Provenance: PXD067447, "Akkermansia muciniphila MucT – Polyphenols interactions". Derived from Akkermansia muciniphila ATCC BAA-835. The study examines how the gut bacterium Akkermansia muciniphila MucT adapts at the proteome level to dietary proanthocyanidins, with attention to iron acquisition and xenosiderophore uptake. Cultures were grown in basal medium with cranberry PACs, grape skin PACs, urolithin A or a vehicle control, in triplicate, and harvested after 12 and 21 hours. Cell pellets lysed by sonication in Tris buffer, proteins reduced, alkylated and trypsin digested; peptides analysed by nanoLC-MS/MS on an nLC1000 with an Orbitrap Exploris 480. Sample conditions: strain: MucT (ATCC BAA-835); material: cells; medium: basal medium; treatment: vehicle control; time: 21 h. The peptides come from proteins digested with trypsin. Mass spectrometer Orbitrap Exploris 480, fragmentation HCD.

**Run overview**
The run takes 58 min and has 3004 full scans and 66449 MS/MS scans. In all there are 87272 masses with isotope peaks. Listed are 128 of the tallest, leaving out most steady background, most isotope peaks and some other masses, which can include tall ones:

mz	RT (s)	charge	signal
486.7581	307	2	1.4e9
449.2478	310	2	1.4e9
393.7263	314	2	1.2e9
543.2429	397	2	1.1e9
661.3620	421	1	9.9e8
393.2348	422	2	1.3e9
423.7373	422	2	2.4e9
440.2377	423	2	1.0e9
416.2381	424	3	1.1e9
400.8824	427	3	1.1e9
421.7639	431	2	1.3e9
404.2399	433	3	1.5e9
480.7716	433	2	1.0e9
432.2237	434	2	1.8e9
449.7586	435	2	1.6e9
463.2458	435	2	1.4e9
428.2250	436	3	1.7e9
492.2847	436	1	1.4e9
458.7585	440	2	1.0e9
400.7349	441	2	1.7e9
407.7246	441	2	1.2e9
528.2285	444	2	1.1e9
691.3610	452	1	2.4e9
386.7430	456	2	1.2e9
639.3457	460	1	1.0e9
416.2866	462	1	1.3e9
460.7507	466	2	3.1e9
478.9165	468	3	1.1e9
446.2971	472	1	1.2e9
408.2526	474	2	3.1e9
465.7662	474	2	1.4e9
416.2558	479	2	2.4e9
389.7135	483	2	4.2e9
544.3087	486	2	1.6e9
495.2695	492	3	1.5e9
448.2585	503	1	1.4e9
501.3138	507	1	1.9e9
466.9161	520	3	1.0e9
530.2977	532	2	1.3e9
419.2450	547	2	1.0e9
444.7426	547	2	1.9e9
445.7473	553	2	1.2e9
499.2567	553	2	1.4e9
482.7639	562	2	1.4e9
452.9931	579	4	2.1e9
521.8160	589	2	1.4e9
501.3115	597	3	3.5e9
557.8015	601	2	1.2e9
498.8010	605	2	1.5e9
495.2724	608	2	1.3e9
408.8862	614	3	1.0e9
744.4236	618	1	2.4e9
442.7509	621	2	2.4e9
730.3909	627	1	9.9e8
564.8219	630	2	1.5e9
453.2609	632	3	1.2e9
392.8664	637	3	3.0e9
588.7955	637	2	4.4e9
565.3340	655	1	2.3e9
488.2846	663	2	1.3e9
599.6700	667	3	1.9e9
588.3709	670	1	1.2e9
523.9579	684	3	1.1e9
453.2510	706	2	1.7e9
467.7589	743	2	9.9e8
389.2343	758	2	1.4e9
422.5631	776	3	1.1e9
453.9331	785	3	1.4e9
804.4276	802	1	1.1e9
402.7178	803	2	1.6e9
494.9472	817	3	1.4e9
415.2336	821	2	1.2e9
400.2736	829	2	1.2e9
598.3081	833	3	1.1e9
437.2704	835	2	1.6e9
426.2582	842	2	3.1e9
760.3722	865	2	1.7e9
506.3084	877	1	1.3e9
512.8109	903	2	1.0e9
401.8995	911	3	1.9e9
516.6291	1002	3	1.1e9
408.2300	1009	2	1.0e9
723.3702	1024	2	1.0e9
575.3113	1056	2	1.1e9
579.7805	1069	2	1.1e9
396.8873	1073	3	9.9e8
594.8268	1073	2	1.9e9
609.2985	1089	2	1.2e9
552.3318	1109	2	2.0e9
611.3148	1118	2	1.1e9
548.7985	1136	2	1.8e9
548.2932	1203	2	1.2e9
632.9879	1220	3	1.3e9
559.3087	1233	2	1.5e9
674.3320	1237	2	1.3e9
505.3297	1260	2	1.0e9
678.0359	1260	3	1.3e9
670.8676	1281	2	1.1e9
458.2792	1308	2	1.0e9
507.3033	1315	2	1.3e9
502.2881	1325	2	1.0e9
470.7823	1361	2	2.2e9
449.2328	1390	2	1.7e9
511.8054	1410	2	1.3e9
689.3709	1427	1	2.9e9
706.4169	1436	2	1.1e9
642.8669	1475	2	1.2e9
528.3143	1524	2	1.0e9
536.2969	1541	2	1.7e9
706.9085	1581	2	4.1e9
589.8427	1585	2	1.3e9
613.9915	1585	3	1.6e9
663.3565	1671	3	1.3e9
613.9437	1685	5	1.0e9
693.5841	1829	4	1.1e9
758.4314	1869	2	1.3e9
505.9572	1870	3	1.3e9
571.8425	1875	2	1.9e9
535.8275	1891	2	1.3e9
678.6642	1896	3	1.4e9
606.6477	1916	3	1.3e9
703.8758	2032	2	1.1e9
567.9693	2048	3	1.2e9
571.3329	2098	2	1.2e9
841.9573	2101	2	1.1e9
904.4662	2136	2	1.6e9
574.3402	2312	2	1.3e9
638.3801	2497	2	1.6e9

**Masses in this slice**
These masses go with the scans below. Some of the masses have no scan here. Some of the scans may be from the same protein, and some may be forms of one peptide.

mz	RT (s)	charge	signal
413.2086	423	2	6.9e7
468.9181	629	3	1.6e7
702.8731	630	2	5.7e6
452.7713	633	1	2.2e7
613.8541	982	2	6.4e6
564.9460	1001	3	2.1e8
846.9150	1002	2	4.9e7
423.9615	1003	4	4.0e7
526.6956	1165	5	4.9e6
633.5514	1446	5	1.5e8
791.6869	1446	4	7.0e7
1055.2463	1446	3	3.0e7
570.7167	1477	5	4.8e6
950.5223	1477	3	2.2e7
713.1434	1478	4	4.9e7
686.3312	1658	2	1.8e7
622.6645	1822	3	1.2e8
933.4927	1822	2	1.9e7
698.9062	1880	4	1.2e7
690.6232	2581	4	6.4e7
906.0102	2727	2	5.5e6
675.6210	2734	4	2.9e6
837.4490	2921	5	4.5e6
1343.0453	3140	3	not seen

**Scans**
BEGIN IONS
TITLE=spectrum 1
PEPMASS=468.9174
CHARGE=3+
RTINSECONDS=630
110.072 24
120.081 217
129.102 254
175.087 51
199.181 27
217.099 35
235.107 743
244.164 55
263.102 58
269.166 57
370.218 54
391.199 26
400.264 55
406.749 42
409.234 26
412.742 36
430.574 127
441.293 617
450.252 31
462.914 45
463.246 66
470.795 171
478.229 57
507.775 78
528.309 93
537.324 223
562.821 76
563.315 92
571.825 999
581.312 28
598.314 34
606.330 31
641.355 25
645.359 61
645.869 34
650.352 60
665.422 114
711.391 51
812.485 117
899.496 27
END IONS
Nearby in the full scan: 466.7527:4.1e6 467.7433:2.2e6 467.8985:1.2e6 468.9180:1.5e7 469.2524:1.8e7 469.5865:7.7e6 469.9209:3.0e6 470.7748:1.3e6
Interpretation: DFSDKFKHRPK, probability 99%
Ions assigned: 110.072 immonium H, 120.081 immonium F, 129.102 y(1)-H2O, 235.107 a(2), 244.164 y(2), 263.102 b(2), 269.166 y(4)++, 391.199 internal-DKF, 400.264 y(3), 406.749 y(6)++, 430.574 y(10)+++, 462.914 p-H2O+++, 463.246 p-NH3+++, 470.795 y(7)++, 478.229 internal-FSDK, 528.309 y(8)++, 537.324 y(4), 562.821 y(9)-H2O++, 563.315 y(9)-NH3++, 571.825 y(9)++, 645.359 y(10)++, 665.422 y(5), 812.485 y(6)

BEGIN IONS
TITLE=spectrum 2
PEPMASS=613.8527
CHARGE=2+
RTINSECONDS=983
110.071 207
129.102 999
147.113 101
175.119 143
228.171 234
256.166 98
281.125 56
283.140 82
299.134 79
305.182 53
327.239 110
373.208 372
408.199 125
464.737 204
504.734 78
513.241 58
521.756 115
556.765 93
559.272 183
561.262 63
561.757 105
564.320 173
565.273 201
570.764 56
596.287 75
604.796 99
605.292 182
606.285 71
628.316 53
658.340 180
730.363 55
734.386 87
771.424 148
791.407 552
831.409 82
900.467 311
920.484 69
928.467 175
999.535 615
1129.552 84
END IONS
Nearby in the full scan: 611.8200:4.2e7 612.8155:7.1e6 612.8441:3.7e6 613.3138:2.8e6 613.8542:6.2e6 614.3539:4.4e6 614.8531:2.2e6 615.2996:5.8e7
Interpretation: VKVEIVGEPEK, probability 99%
Ions assigned: 129.102 y(1)-H2O, 147.113 y(1), 228.171 b(2), 327.239 b(3), 373.208 y(3), 559.272 y(5), 564.320 y(10)++, 658.340 y(6), 771.424 y(7), 900.467 y(8), 999.535 y(9)

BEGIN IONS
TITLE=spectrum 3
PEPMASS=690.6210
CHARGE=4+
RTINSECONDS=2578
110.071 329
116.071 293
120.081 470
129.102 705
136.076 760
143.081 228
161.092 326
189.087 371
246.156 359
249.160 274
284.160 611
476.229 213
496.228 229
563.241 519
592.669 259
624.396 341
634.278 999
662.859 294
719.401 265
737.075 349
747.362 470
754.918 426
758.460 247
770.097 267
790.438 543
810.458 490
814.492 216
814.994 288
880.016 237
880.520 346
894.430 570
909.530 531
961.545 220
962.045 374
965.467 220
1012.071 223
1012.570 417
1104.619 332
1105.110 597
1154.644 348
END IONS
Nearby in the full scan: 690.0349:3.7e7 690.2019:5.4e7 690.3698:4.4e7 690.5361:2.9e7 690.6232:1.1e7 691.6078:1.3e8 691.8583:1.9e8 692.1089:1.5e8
Interpretation: unassigned
Some peaks fit a peptide that may have been co-isolated: KIPLKEQGSVEDIAALTAFLASDDAR (4+, m/z 690.37): 246.156 y(2), 563.241 y(5), 634.278 y(6), 747.362 y(7), 894.430 y(8), 965.467 y(9)

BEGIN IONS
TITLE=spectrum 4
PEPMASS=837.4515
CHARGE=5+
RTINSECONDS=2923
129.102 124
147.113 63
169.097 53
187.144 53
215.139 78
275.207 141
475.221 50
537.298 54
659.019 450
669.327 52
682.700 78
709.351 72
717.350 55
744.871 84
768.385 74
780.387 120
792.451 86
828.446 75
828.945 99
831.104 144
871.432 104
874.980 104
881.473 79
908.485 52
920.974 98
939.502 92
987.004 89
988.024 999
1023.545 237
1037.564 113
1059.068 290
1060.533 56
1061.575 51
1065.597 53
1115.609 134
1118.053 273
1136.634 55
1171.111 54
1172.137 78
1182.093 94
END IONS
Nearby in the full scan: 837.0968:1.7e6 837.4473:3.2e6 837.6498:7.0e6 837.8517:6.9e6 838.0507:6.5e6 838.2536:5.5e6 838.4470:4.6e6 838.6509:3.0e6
Interpretation: LTMELELTAAPEGKEQVLLAAPEGELLAVMKDGTVGFRR, probability 90%
Ions assigned: 169.097 internal-AP, 187.144 a(2), 215.139 b(2), 475.221 b(4), 659.019 y(18)+++, 682.700 y(19)+++, 717.350 b(6), 792.451 y(7), 871.432 b(16)++, 874.980 y(16)++, 920.974 b(17)++, 939.502 y(17)++, 988.024 y(18)++, 1023.545 y(19)++, 1037.564 y(29)+++, 1059.068 y(20)++, 1115.609 y(21)++, 1172.137 y(22)++

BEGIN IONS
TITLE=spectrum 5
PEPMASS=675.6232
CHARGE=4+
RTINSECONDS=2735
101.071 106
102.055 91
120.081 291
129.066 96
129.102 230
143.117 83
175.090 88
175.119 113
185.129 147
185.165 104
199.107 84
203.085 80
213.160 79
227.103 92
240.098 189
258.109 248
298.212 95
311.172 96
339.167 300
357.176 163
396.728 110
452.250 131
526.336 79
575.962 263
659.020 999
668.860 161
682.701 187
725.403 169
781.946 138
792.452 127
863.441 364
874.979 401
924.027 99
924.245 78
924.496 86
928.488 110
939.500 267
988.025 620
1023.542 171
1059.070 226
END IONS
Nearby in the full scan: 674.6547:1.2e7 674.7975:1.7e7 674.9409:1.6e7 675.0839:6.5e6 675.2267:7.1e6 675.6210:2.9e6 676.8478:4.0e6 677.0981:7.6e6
Against scan 4, the neutral mass is about 1483.76 Da lighter. The peaks in common include that scan's y(7), y(16)++, y(17)++, y(18)++, y(18)+++, y(19)++, y(19)+++ and y(20)++.
Interpretation: EQVLLAAPEGELLAVMKDGTVGFRR, probability 99%
Ions assigned: 101.071 immonium Q, 102.055 a(1), 120.081 immonium F, 175.119 y(1), 185.129 internal-LA, 185.165 internal-VL-CO, 199.107 internal-PE-CO, 213.160 internal-VL, 227.103 internal-PE, 240.098 b(2)-H2O, 258.109 b(2), 298.212 internal-LLA, 339.167 b(3)-H2O, 357.176 b(3), 396.728 y(7)++, 452.250 b(4)-H2O, 659.020 y(18)+++, 668.860 y(12)++, 682.701 y(19)+++, 725.403 y(13)++, 781.946 y(14)++, 792.452 y(7), 874.979 y(16)++, 939.500 y(17)++, 988.025 y(18)++, 1023.542 y(19)++, 1059.070 y(20)++

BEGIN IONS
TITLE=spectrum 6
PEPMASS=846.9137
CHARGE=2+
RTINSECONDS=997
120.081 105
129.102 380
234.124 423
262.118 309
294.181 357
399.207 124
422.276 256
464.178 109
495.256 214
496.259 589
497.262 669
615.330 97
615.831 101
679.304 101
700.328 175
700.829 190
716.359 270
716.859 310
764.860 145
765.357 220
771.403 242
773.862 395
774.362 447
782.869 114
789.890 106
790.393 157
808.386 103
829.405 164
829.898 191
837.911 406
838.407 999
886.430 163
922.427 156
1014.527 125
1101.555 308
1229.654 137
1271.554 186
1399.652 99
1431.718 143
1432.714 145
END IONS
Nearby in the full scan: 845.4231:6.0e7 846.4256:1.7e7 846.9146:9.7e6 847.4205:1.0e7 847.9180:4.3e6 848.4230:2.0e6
Interpretation: NFSDKSKDFSDKFK, probability 99%
Ions assigned: 120.081 immonium F, 129.102 y(1)-H2O, 234.124 a(2), 262.118 b(2), 294.181 y(2), 422.276 y(3), 464.178 b(4), 615.330 y(10)++, 615.831 y(10)++ iso1, 679.304 b(6), 700.328 b(12)++, 700.829 b(12)++ iso1, 716.359 y(12)++, 716.859 y(12)++ iso1, 764.860 b(13)-H2O++, 765.357 b(13)-H2O++ iso1, 771.403 y(6), 773.862 b(13)++, 774.362 b(13)++ iso1, 789.890 y(13)++, 790.393 y(13)++ iso1, 837.911 p-H2O++, 838.407 p-NH3++, 886.430 y(7), 922.427 b(8), 1014.527 y(8), 1101.555 y(9), 1229.654 y(10), 1271.554 b(11), 1399.652 b(12), 1431.718 y(12), 1432.714 y(12) iso1

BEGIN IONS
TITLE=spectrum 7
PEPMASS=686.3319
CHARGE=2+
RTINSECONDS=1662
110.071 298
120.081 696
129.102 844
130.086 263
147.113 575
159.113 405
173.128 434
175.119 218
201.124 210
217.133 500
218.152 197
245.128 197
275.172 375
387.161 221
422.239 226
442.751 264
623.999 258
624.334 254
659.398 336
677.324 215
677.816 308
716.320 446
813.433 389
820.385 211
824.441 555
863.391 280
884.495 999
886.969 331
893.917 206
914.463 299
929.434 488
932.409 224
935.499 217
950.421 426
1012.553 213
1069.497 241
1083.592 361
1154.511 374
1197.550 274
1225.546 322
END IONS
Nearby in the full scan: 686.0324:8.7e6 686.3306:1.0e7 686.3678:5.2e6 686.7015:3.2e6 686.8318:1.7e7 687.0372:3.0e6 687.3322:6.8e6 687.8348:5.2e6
Interpretation: RDDSLEFSFGAK, probability 99%
Ions assigned: 120.081 immonium F, 129.102 y(1)-H2O, 130.086 y(1)-NH3, 147.113 y(1), 201.124 y(2)-NH3, 218.152 y(2), 275.172 y(3), 387.161 b(3), 422.239 y(4), 677.324 p-H2O++, 677.816 p-NH3++, 716.320 b(6), 863.391 b(7), 932.409 b(8)-H2O, 950.421 b(8), 1154.511 b(10), 1197.550 y(11)-H2O, 1225.546 b(11)

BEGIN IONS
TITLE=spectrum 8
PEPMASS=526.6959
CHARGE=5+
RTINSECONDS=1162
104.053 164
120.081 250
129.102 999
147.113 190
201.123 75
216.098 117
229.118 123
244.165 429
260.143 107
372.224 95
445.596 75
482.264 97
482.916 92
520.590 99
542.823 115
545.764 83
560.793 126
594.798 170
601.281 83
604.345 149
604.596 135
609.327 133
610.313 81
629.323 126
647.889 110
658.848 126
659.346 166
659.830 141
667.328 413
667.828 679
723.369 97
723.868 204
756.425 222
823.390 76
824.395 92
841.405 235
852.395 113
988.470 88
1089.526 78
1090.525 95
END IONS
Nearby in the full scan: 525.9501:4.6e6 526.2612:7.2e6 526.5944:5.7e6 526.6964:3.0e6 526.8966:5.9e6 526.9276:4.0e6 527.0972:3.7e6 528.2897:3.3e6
Interpretation: TNPLHKWKDSQPLTVKPSSLPQK, probability 90%
Ions assigned: 129.102 y(1)-H2O, 147.113 y(1), 216.098 b(2), 372.224 y(3), 542.823 y(10)++, 560.793 b(9)++, 647.889 y(12)++, 659.830 b(11)-NH3++, 756.425 y(7)

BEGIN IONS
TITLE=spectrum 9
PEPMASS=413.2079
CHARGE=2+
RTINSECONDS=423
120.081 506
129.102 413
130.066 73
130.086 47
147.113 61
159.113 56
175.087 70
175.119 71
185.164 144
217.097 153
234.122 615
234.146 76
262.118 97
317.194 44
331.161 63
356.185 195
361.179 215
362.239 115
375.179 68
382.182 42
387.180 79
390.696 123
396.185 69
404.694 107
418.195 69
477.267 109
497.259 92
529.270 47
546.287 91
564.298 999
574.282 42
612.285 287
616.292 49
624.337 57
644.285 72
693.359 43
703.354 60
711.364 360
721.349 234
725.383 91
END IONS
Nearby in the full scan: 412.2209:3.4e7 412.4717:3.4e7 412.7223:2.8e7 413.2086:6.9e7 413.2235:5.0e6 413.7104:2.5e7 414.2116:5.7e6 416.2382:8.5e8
Compared with scan 6, the neutral mass is about 867.41 Da lighter. The peaks in common include that scan's b(2). Moved by the same mass, divided by the ion's charge: that scan's y(8) to 147.113 (y(1) here), y(9) to 234.146 (y(2) here), y(10) to 362.239 (y(3) here), y(12) to 564.298 (y(5) here), y(13)++ to 356.185 (y(6)++ here).
Interpretation: NFSDKSK, probability 99%
Ions assigned: 120.081 immonium F, 129.102 y(1)-H2O, 130.086 y(1)-NH3, 147.113 y(1), 234.122 a(2), 234.146 y(2), 262.118 b(2), 331.161 internal-SDK, 356.185 y(6)++, 362.239 y(3), 404.694 p-NH3++, 418.195 internal-SDKS, 477.267 y(4), 546.287 y(5)-H2O, 564.298 y(5), 693.359 y(6)-H2O, 711.364 y(6)

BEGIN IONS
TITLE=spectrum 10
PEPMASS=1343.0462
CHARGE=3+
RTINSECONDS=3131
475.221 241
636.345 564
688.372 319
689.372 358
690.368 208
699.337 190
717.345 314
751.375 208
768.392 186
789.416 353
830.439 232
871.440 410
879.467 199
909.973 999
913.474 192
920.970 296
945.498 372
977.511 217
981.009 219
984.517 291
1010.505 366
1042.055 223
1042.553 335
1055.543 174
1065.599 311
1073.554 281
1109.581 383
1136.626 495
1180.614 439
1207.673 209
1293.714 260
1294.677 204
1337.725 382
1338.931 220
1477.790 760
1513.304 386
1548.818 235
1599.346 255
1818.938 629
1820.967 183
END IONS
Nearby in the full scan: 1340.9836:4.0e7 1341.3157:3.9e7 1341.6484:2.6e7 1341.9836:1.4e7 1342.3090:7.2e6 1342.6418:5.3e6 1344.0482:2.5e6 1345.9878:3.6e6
Against scan 4, the neutral mass is about 156.10 Da lighter. Shared peaks include that scan's b(4), b(6), b(16)++ and b(17)++. Shifted by that mass, divided by the ion's charge: that scan's y(7) to 636.345 (y(6) here), y(18)++ to 909.973 (y(17)++ here), y(19)++ to 945.498 (y(18)++ here), y(20)++ to 981.009 (y(19)++ here).
Interpretation: LTMELELTAAPEGKEQVLLAAPEGELLAVMKDGTVGFR, probability 99%
Ions assigned: 475.221 b(4), 636.345 y(6), 699.337 b(6)-H2O, 717.345 b(6), 751.375 y(7), 830.439 b(7), 871.440 b(16)++, 879.467 y(8), 909.973 y(17)++, 913.474 b(8)-H2O, 920.970 b(17)++, 945.498 y(18)++, 977.511 b(18)++, 981.009 y(19)++, 984.517 b(9)-H2O, 1010.505 y(9), 1055.543 b(10)-H2O, 1073.554 b(10), 1109.581 y(10), 1180.614 y(11), 1207.673 y(23)++, 1293.714 y(12), 1477.790 y(28)++, 1513.304 y(29)++, 1548.818 y(30)++, 1599.346 y(31)++, 1818.938 y(17)

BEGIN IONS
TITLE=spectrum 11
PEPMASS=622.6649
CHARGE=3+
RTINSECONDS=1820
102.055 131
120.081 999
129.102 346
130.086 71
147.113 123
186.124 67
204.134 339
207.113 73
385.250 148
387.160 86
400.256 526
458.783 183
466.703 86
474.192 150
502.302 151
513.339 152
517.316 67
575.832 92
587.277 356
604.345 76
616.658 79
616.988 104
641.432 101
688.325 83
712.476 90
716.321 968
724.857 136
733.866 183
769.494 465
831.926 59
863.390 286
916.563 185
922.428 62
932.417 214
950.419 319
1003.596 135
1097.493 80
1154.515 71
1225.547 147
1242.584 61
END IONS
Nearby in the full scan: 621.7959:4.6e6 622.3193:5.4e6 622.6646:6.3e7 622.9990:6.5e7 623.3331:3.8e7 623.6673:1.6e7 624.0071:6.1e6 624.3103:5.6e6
Against scan 7, this peptide measures about 494.32 Da heavier. Recurring here: that scan's b(3), b(6), b(7), b(8), b(10), b(11) and y(1). Moved by the same mass: scan 7's y(2) to 712.476 (y(7) here), y(3) to 769.494 (y(8) here), y(4) to 916.563 (y(9) here).
Interpretation: RDDSLEFSFGAKLPVGK, probability 99%
Ions assigned: 102.055 immonium E, 120.081 immonium F, 129.102 y(1)-H2O, 130.086 y(1)-NH3, 147.113 y(1), 186.124 y(2)-H2O, 204.134 y(2), 385.250 y(8)++, 387.160 b(3), 400.256 y(4), 458.783 y(9)++, 466.703 b(8)-H2O++, 474.192 b(4), 502.302 y(10)++, 513.339 y(5), 575.832 y(11)++, 587.277 b(5), 616.658 p-H2O+++, 616.988 p-NH3+++, 641.432 y(6), 688.325 a(6), 712.476 y(7), 716.321 b(6), 724.857 b(13)-H2O++, 733.866 b(13)++, 769.494 y(8), 831.926 b(15)++, 863.390 b(7), 916.563 y(9), 922.428 a(8), 932.417 b(8)-H2O, 950.419 b(8), 1003.596 y(10), 1097.493 b(9), 1154.515 b(10), 1225.547 b(11)

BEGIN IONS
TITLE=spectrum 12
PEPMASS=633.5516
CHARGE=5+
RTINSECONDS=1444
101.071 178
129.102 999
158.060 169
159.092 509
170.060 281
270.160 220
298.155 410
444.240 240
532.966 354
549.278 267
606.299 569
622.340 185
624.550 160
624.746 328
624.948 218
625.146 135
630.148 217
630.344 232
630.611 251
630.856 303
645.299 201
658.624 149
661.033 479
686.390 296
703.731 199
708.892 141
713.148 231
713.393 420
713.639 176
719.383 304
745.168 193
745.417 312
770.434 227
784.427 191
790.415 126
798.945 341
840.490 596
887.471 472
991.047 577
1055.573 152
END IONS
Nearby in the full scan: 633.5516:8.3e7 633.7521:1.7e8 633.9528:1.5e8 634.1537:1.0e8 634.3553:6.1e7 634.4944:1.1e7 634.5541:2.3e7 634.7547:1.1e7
Interpretation: WKDSQPLTVKPSSLPQKLDKPALGPNYR, probability 90%
Ions assigned: 101.071 immonium Q, 159.092 immonium W, 298.155 b(2)-NH3, 444.240 y(8)++, 532.966 y(14)+++, 549.278 y(4), 606.299 y(5), 622.340 y(11)++, 630.148 p-NH3^5, 630.344 p-NH3^5 iso1, 645.299 b(5), 661.033 y(18)+++, 686.390 y(12)++, 703.731 y(19)+++, 719.383 y(6), 770.434 y(21)+++, 784.427 b(14)++, 790.415 y(7), 798.945 y(14)++, 840.490 y(23)+++, 887.471 y(8), 991.047 y(18)++

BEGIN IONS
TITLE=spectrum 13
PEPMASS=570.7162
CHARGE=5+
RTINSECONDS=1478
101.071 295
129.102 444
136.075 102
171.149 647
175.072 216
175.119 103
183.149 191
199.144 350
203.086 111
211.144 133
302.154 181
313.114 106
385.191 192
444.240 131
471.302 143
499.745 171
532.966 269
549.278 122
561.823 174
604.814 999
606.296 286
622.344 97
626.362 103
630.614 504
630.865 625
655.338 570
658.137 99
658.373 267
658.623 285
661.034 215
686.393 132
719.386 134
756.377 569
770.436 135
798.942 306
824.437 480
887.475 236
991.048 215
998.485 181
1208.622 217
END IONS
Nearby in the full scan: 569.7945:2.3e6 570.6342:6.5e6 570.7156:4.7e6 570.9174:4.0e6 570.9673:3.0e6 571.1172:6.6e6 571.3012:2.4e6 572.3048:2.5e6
Compared with scan 12, this peptide measures about 314.18 Da lighter. Shared peaks include that scan's y(8)++, y(11)++, y(12)++, y(14)++, y(14)+++, y(18)++, y(18)+++ and y(21)+++.
Interpretation: DSQPLTVKPSSLPQKLDKPALGPNYR, probability 90%
Ions assigned: 101.071 immonium Q, 136.075 immonium Y, 175.072 a(2), 175.119 y(1), 313.114 b(3)-H2O, 444.240 y(8)++, 532.966 y(14)+++, 549.278 y(4), 606.296 y(5), 622.344 y(11)++, 661.034 y(18)+++, 686.393 y(12)++, 719.386 y(6), 770.436 y(21)+++, 798.942 y(14)++, 887.475 y(8), 991.048 y(18)++

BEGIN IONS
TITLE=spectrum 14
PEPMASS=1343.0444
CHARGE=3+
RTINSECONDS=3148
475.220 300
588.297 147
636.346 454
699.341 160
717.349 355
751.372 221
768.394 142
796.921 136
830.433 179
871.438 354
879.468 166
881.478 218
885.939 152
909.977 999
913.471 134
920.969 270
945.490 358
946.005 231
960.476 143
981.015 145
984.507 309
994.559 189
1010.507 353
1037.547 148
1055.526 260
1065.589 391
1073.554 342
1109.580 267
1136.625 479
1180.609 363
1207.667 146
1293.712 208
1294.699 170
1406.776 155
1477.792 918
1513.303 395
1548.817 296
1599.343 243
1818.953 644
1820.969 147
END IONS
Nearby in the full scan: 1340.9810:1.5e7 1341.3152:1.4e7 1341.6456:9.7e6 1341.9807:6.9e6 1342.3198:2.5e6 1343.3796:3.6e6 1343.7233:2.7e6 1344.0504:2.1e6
The same precursor as scan 10 and at about the same time. Shared peaks include that scan's y(17)++, y(18)++, y(19)++, y(23)++, y(28)++, y(29)++, y(30)++ and y(31)++.
Interpretation: LTMELELTAAPEGKEQVLLAAPEGELLAVMKDGTVGFR, probability 99%
Ions assigned: 475.220 b(4), 588.297 b(5), 636.346 y(6), 699.341 b(6)-H2O, 717.349 b(6), 751.372 y(7), 796.921 y(15)++, 830.433 b(7), 871.438 b(16)++, 879.468 y(8), 909.977 y(17)++, 913.471 b(8)-H2O, 920.969 b(17)++, 945.490 y(18)++, 981.015 y(19)++, 984.507 b(9)-H2O, 1010.507 y(9), 1037.547 y(20)++, 1055.526 b(10)-H2O, 1073.554 b(10), 1109.580 y(10), 1180.609 y(11), 1207.667 y(23)++, 1293.712 y(12), 1406.776 y(13), 1477.792 y(28)++, 1513.303 y(29)++, 1548.817 y(30)++, 1599.343 y(31)++, 1818.953 y(17)

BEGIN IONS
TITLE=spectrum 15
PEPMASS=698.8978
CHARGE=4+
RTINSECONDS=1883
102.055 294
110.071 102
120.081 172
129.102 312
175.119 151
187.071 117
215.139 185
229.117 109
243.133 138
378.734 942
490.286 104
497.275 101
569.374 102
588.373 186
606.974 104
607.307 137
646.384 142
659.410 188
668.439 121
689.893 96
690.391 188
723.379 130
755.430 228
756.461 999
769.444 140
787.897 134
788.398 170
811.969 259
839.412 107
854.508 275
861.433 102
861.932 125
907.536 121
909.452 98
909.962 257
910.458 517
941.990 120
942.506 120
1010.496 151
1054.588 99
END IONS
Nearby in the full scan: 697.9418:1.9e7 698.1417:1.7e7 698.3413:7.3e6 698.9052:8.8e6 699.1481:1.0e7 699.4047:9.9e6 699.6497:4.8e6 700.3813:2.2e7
Interpretation: VKVEIVGEPEKTSLLLDGEPAGTAVLK, probability 90%
Ions assigned: 102.055 immonium E, 129.102 y(1)-H2O, 187.071 internal-GE, 215.139 internal-EI-CO, 229.117 internal-VE, 243.133 internal-EI, 378.734 y(8)++, 497.275 internal-PAGTAV, 569.374 b(5), 588.373 y(6), 659.410 y(7), 668.439 b(6), 689.893 b(13)-H2O++, 690.391 y(14)-NH3++, 755.430 b(14)++, 756.461 y(8), 811.969 b(15)++, 854.508 b(8)

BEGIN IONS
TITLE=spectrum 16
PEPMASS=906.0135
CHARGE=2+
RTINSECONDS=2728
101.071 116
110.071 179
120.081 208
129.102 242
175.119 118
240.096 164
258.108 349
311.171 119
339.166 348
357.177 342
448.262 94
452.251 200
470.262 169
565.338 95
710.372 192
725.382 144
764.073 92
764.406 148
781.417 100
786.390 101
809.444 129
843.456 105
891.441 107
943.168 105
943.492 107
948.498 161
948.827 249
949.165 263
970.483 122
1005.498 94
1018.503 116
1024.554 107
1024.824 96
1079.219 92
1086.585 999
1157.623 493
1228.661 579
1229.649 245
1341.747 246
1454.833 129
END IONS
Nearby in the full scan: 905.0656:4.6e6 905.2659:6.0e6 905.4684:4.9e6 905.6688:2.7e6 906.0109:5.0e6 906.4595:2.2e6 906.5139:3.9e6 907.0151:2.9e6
Interpretation: EQVLLAAPEGELLAVMK, probability 90%
Ions assigned: 101.071 immonium Q, 129.102 y(1)-H2O, 240.096 b(2)-H2O, 258.108 b(2), 339.166 b(3)-H2O, 357.177 b(3), 448.262 y(4), 452.251 b(4)-H2O, 470.262 b(4), 565.338 b(5)-H2O, 1086.585 y(10), 1157.623 y(11), 1228.661 y(12), 1341.747 y(13), 1454.833 y(14)

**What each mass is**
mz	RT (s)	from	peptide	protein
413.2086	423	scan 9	NFSDKSK	Amuc_2136
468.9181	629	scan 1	DFSDKFKHRPK	Amuc_2136
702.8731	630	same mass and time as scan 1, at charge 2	DFSDKFKHRPK	Amuc_2136
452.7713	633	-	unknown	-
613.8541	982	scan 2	VKVEIVGEPEK	Amuc_2136
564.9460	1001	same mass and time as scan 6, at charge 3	NFSDKSKDFSDKFK	Amuc_2136
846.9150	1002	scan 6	NFSDKSKDFSDKFK	Amuc_2136
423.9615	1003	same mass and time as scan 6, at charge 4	NFSDKSKDFSDKFK	Amuc_2136
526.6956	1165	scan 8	TNPLHKWKDSQPLTVKPSSLPQK	Amuc_2136
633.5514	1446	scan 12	WKDSQPLTVKPSSLPQKLDKPALGPNYR	Amuc_2136
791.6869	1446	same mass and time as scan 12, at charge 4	WKDSQPLTVKPSSLPQKLDKPALGPNYR	Amuc_2136
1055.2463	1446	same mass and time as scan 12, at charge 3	WKDSQPLTVKPSSLPQKLDKPALGPNYR	Amuc_2136
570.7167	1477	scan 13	DSQPLTVKPSSLPQKLDKPALGPNYR	Amuc_2136
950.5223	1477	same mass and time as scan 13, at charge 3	DSQPLTVKPSSLPQKLDKPALGPNYR	Amuc_2136
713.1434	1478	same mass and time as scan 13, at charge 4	DSQPLTVKPSSLPQKLDKPALGPNYR	Amuc_2136
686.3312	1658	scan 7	RDDSLEFSFGAK	Amuc_2136
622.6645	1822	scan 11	RDDSLEFSFGAKLPVGK	Amuc_2136
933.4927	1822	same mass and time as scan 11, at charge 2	RDDSLEFSFGAKLPVGK	Amuc_2136
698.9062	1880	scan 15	VKVEIVGEPEKTSLLLDGEPAGTAVLK	Amuc_2136
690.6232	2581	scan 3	unknown	-
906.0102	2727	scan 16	EQVLLAAPEGELLAVMK	Amuc_2136
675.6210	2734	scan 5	EQVLLAAPEGELLAVMKDGTVGFRR	Amuc_2136
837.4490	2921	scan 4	LTMELELTAAPEGKEQVLLAAPEGELLAVMKDGTVGFRR	Amuc_2136
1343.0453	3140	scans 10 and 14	LTMELELTAAPEGKEQVLLAAPEGELLAVMKDGTVGFR	Amuc_2136

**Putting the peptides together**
- Scans 1, 2, 4, 5, 6, 7, 8, 9, 10, 11, 12, 13, 14, 15 and 16: 14 peptides of Beta-hexosaminidase Amuc_2136 (Amuc_2136, B2UPR7). These scans cover residues 593-681 and 683-727 of its 756 residues.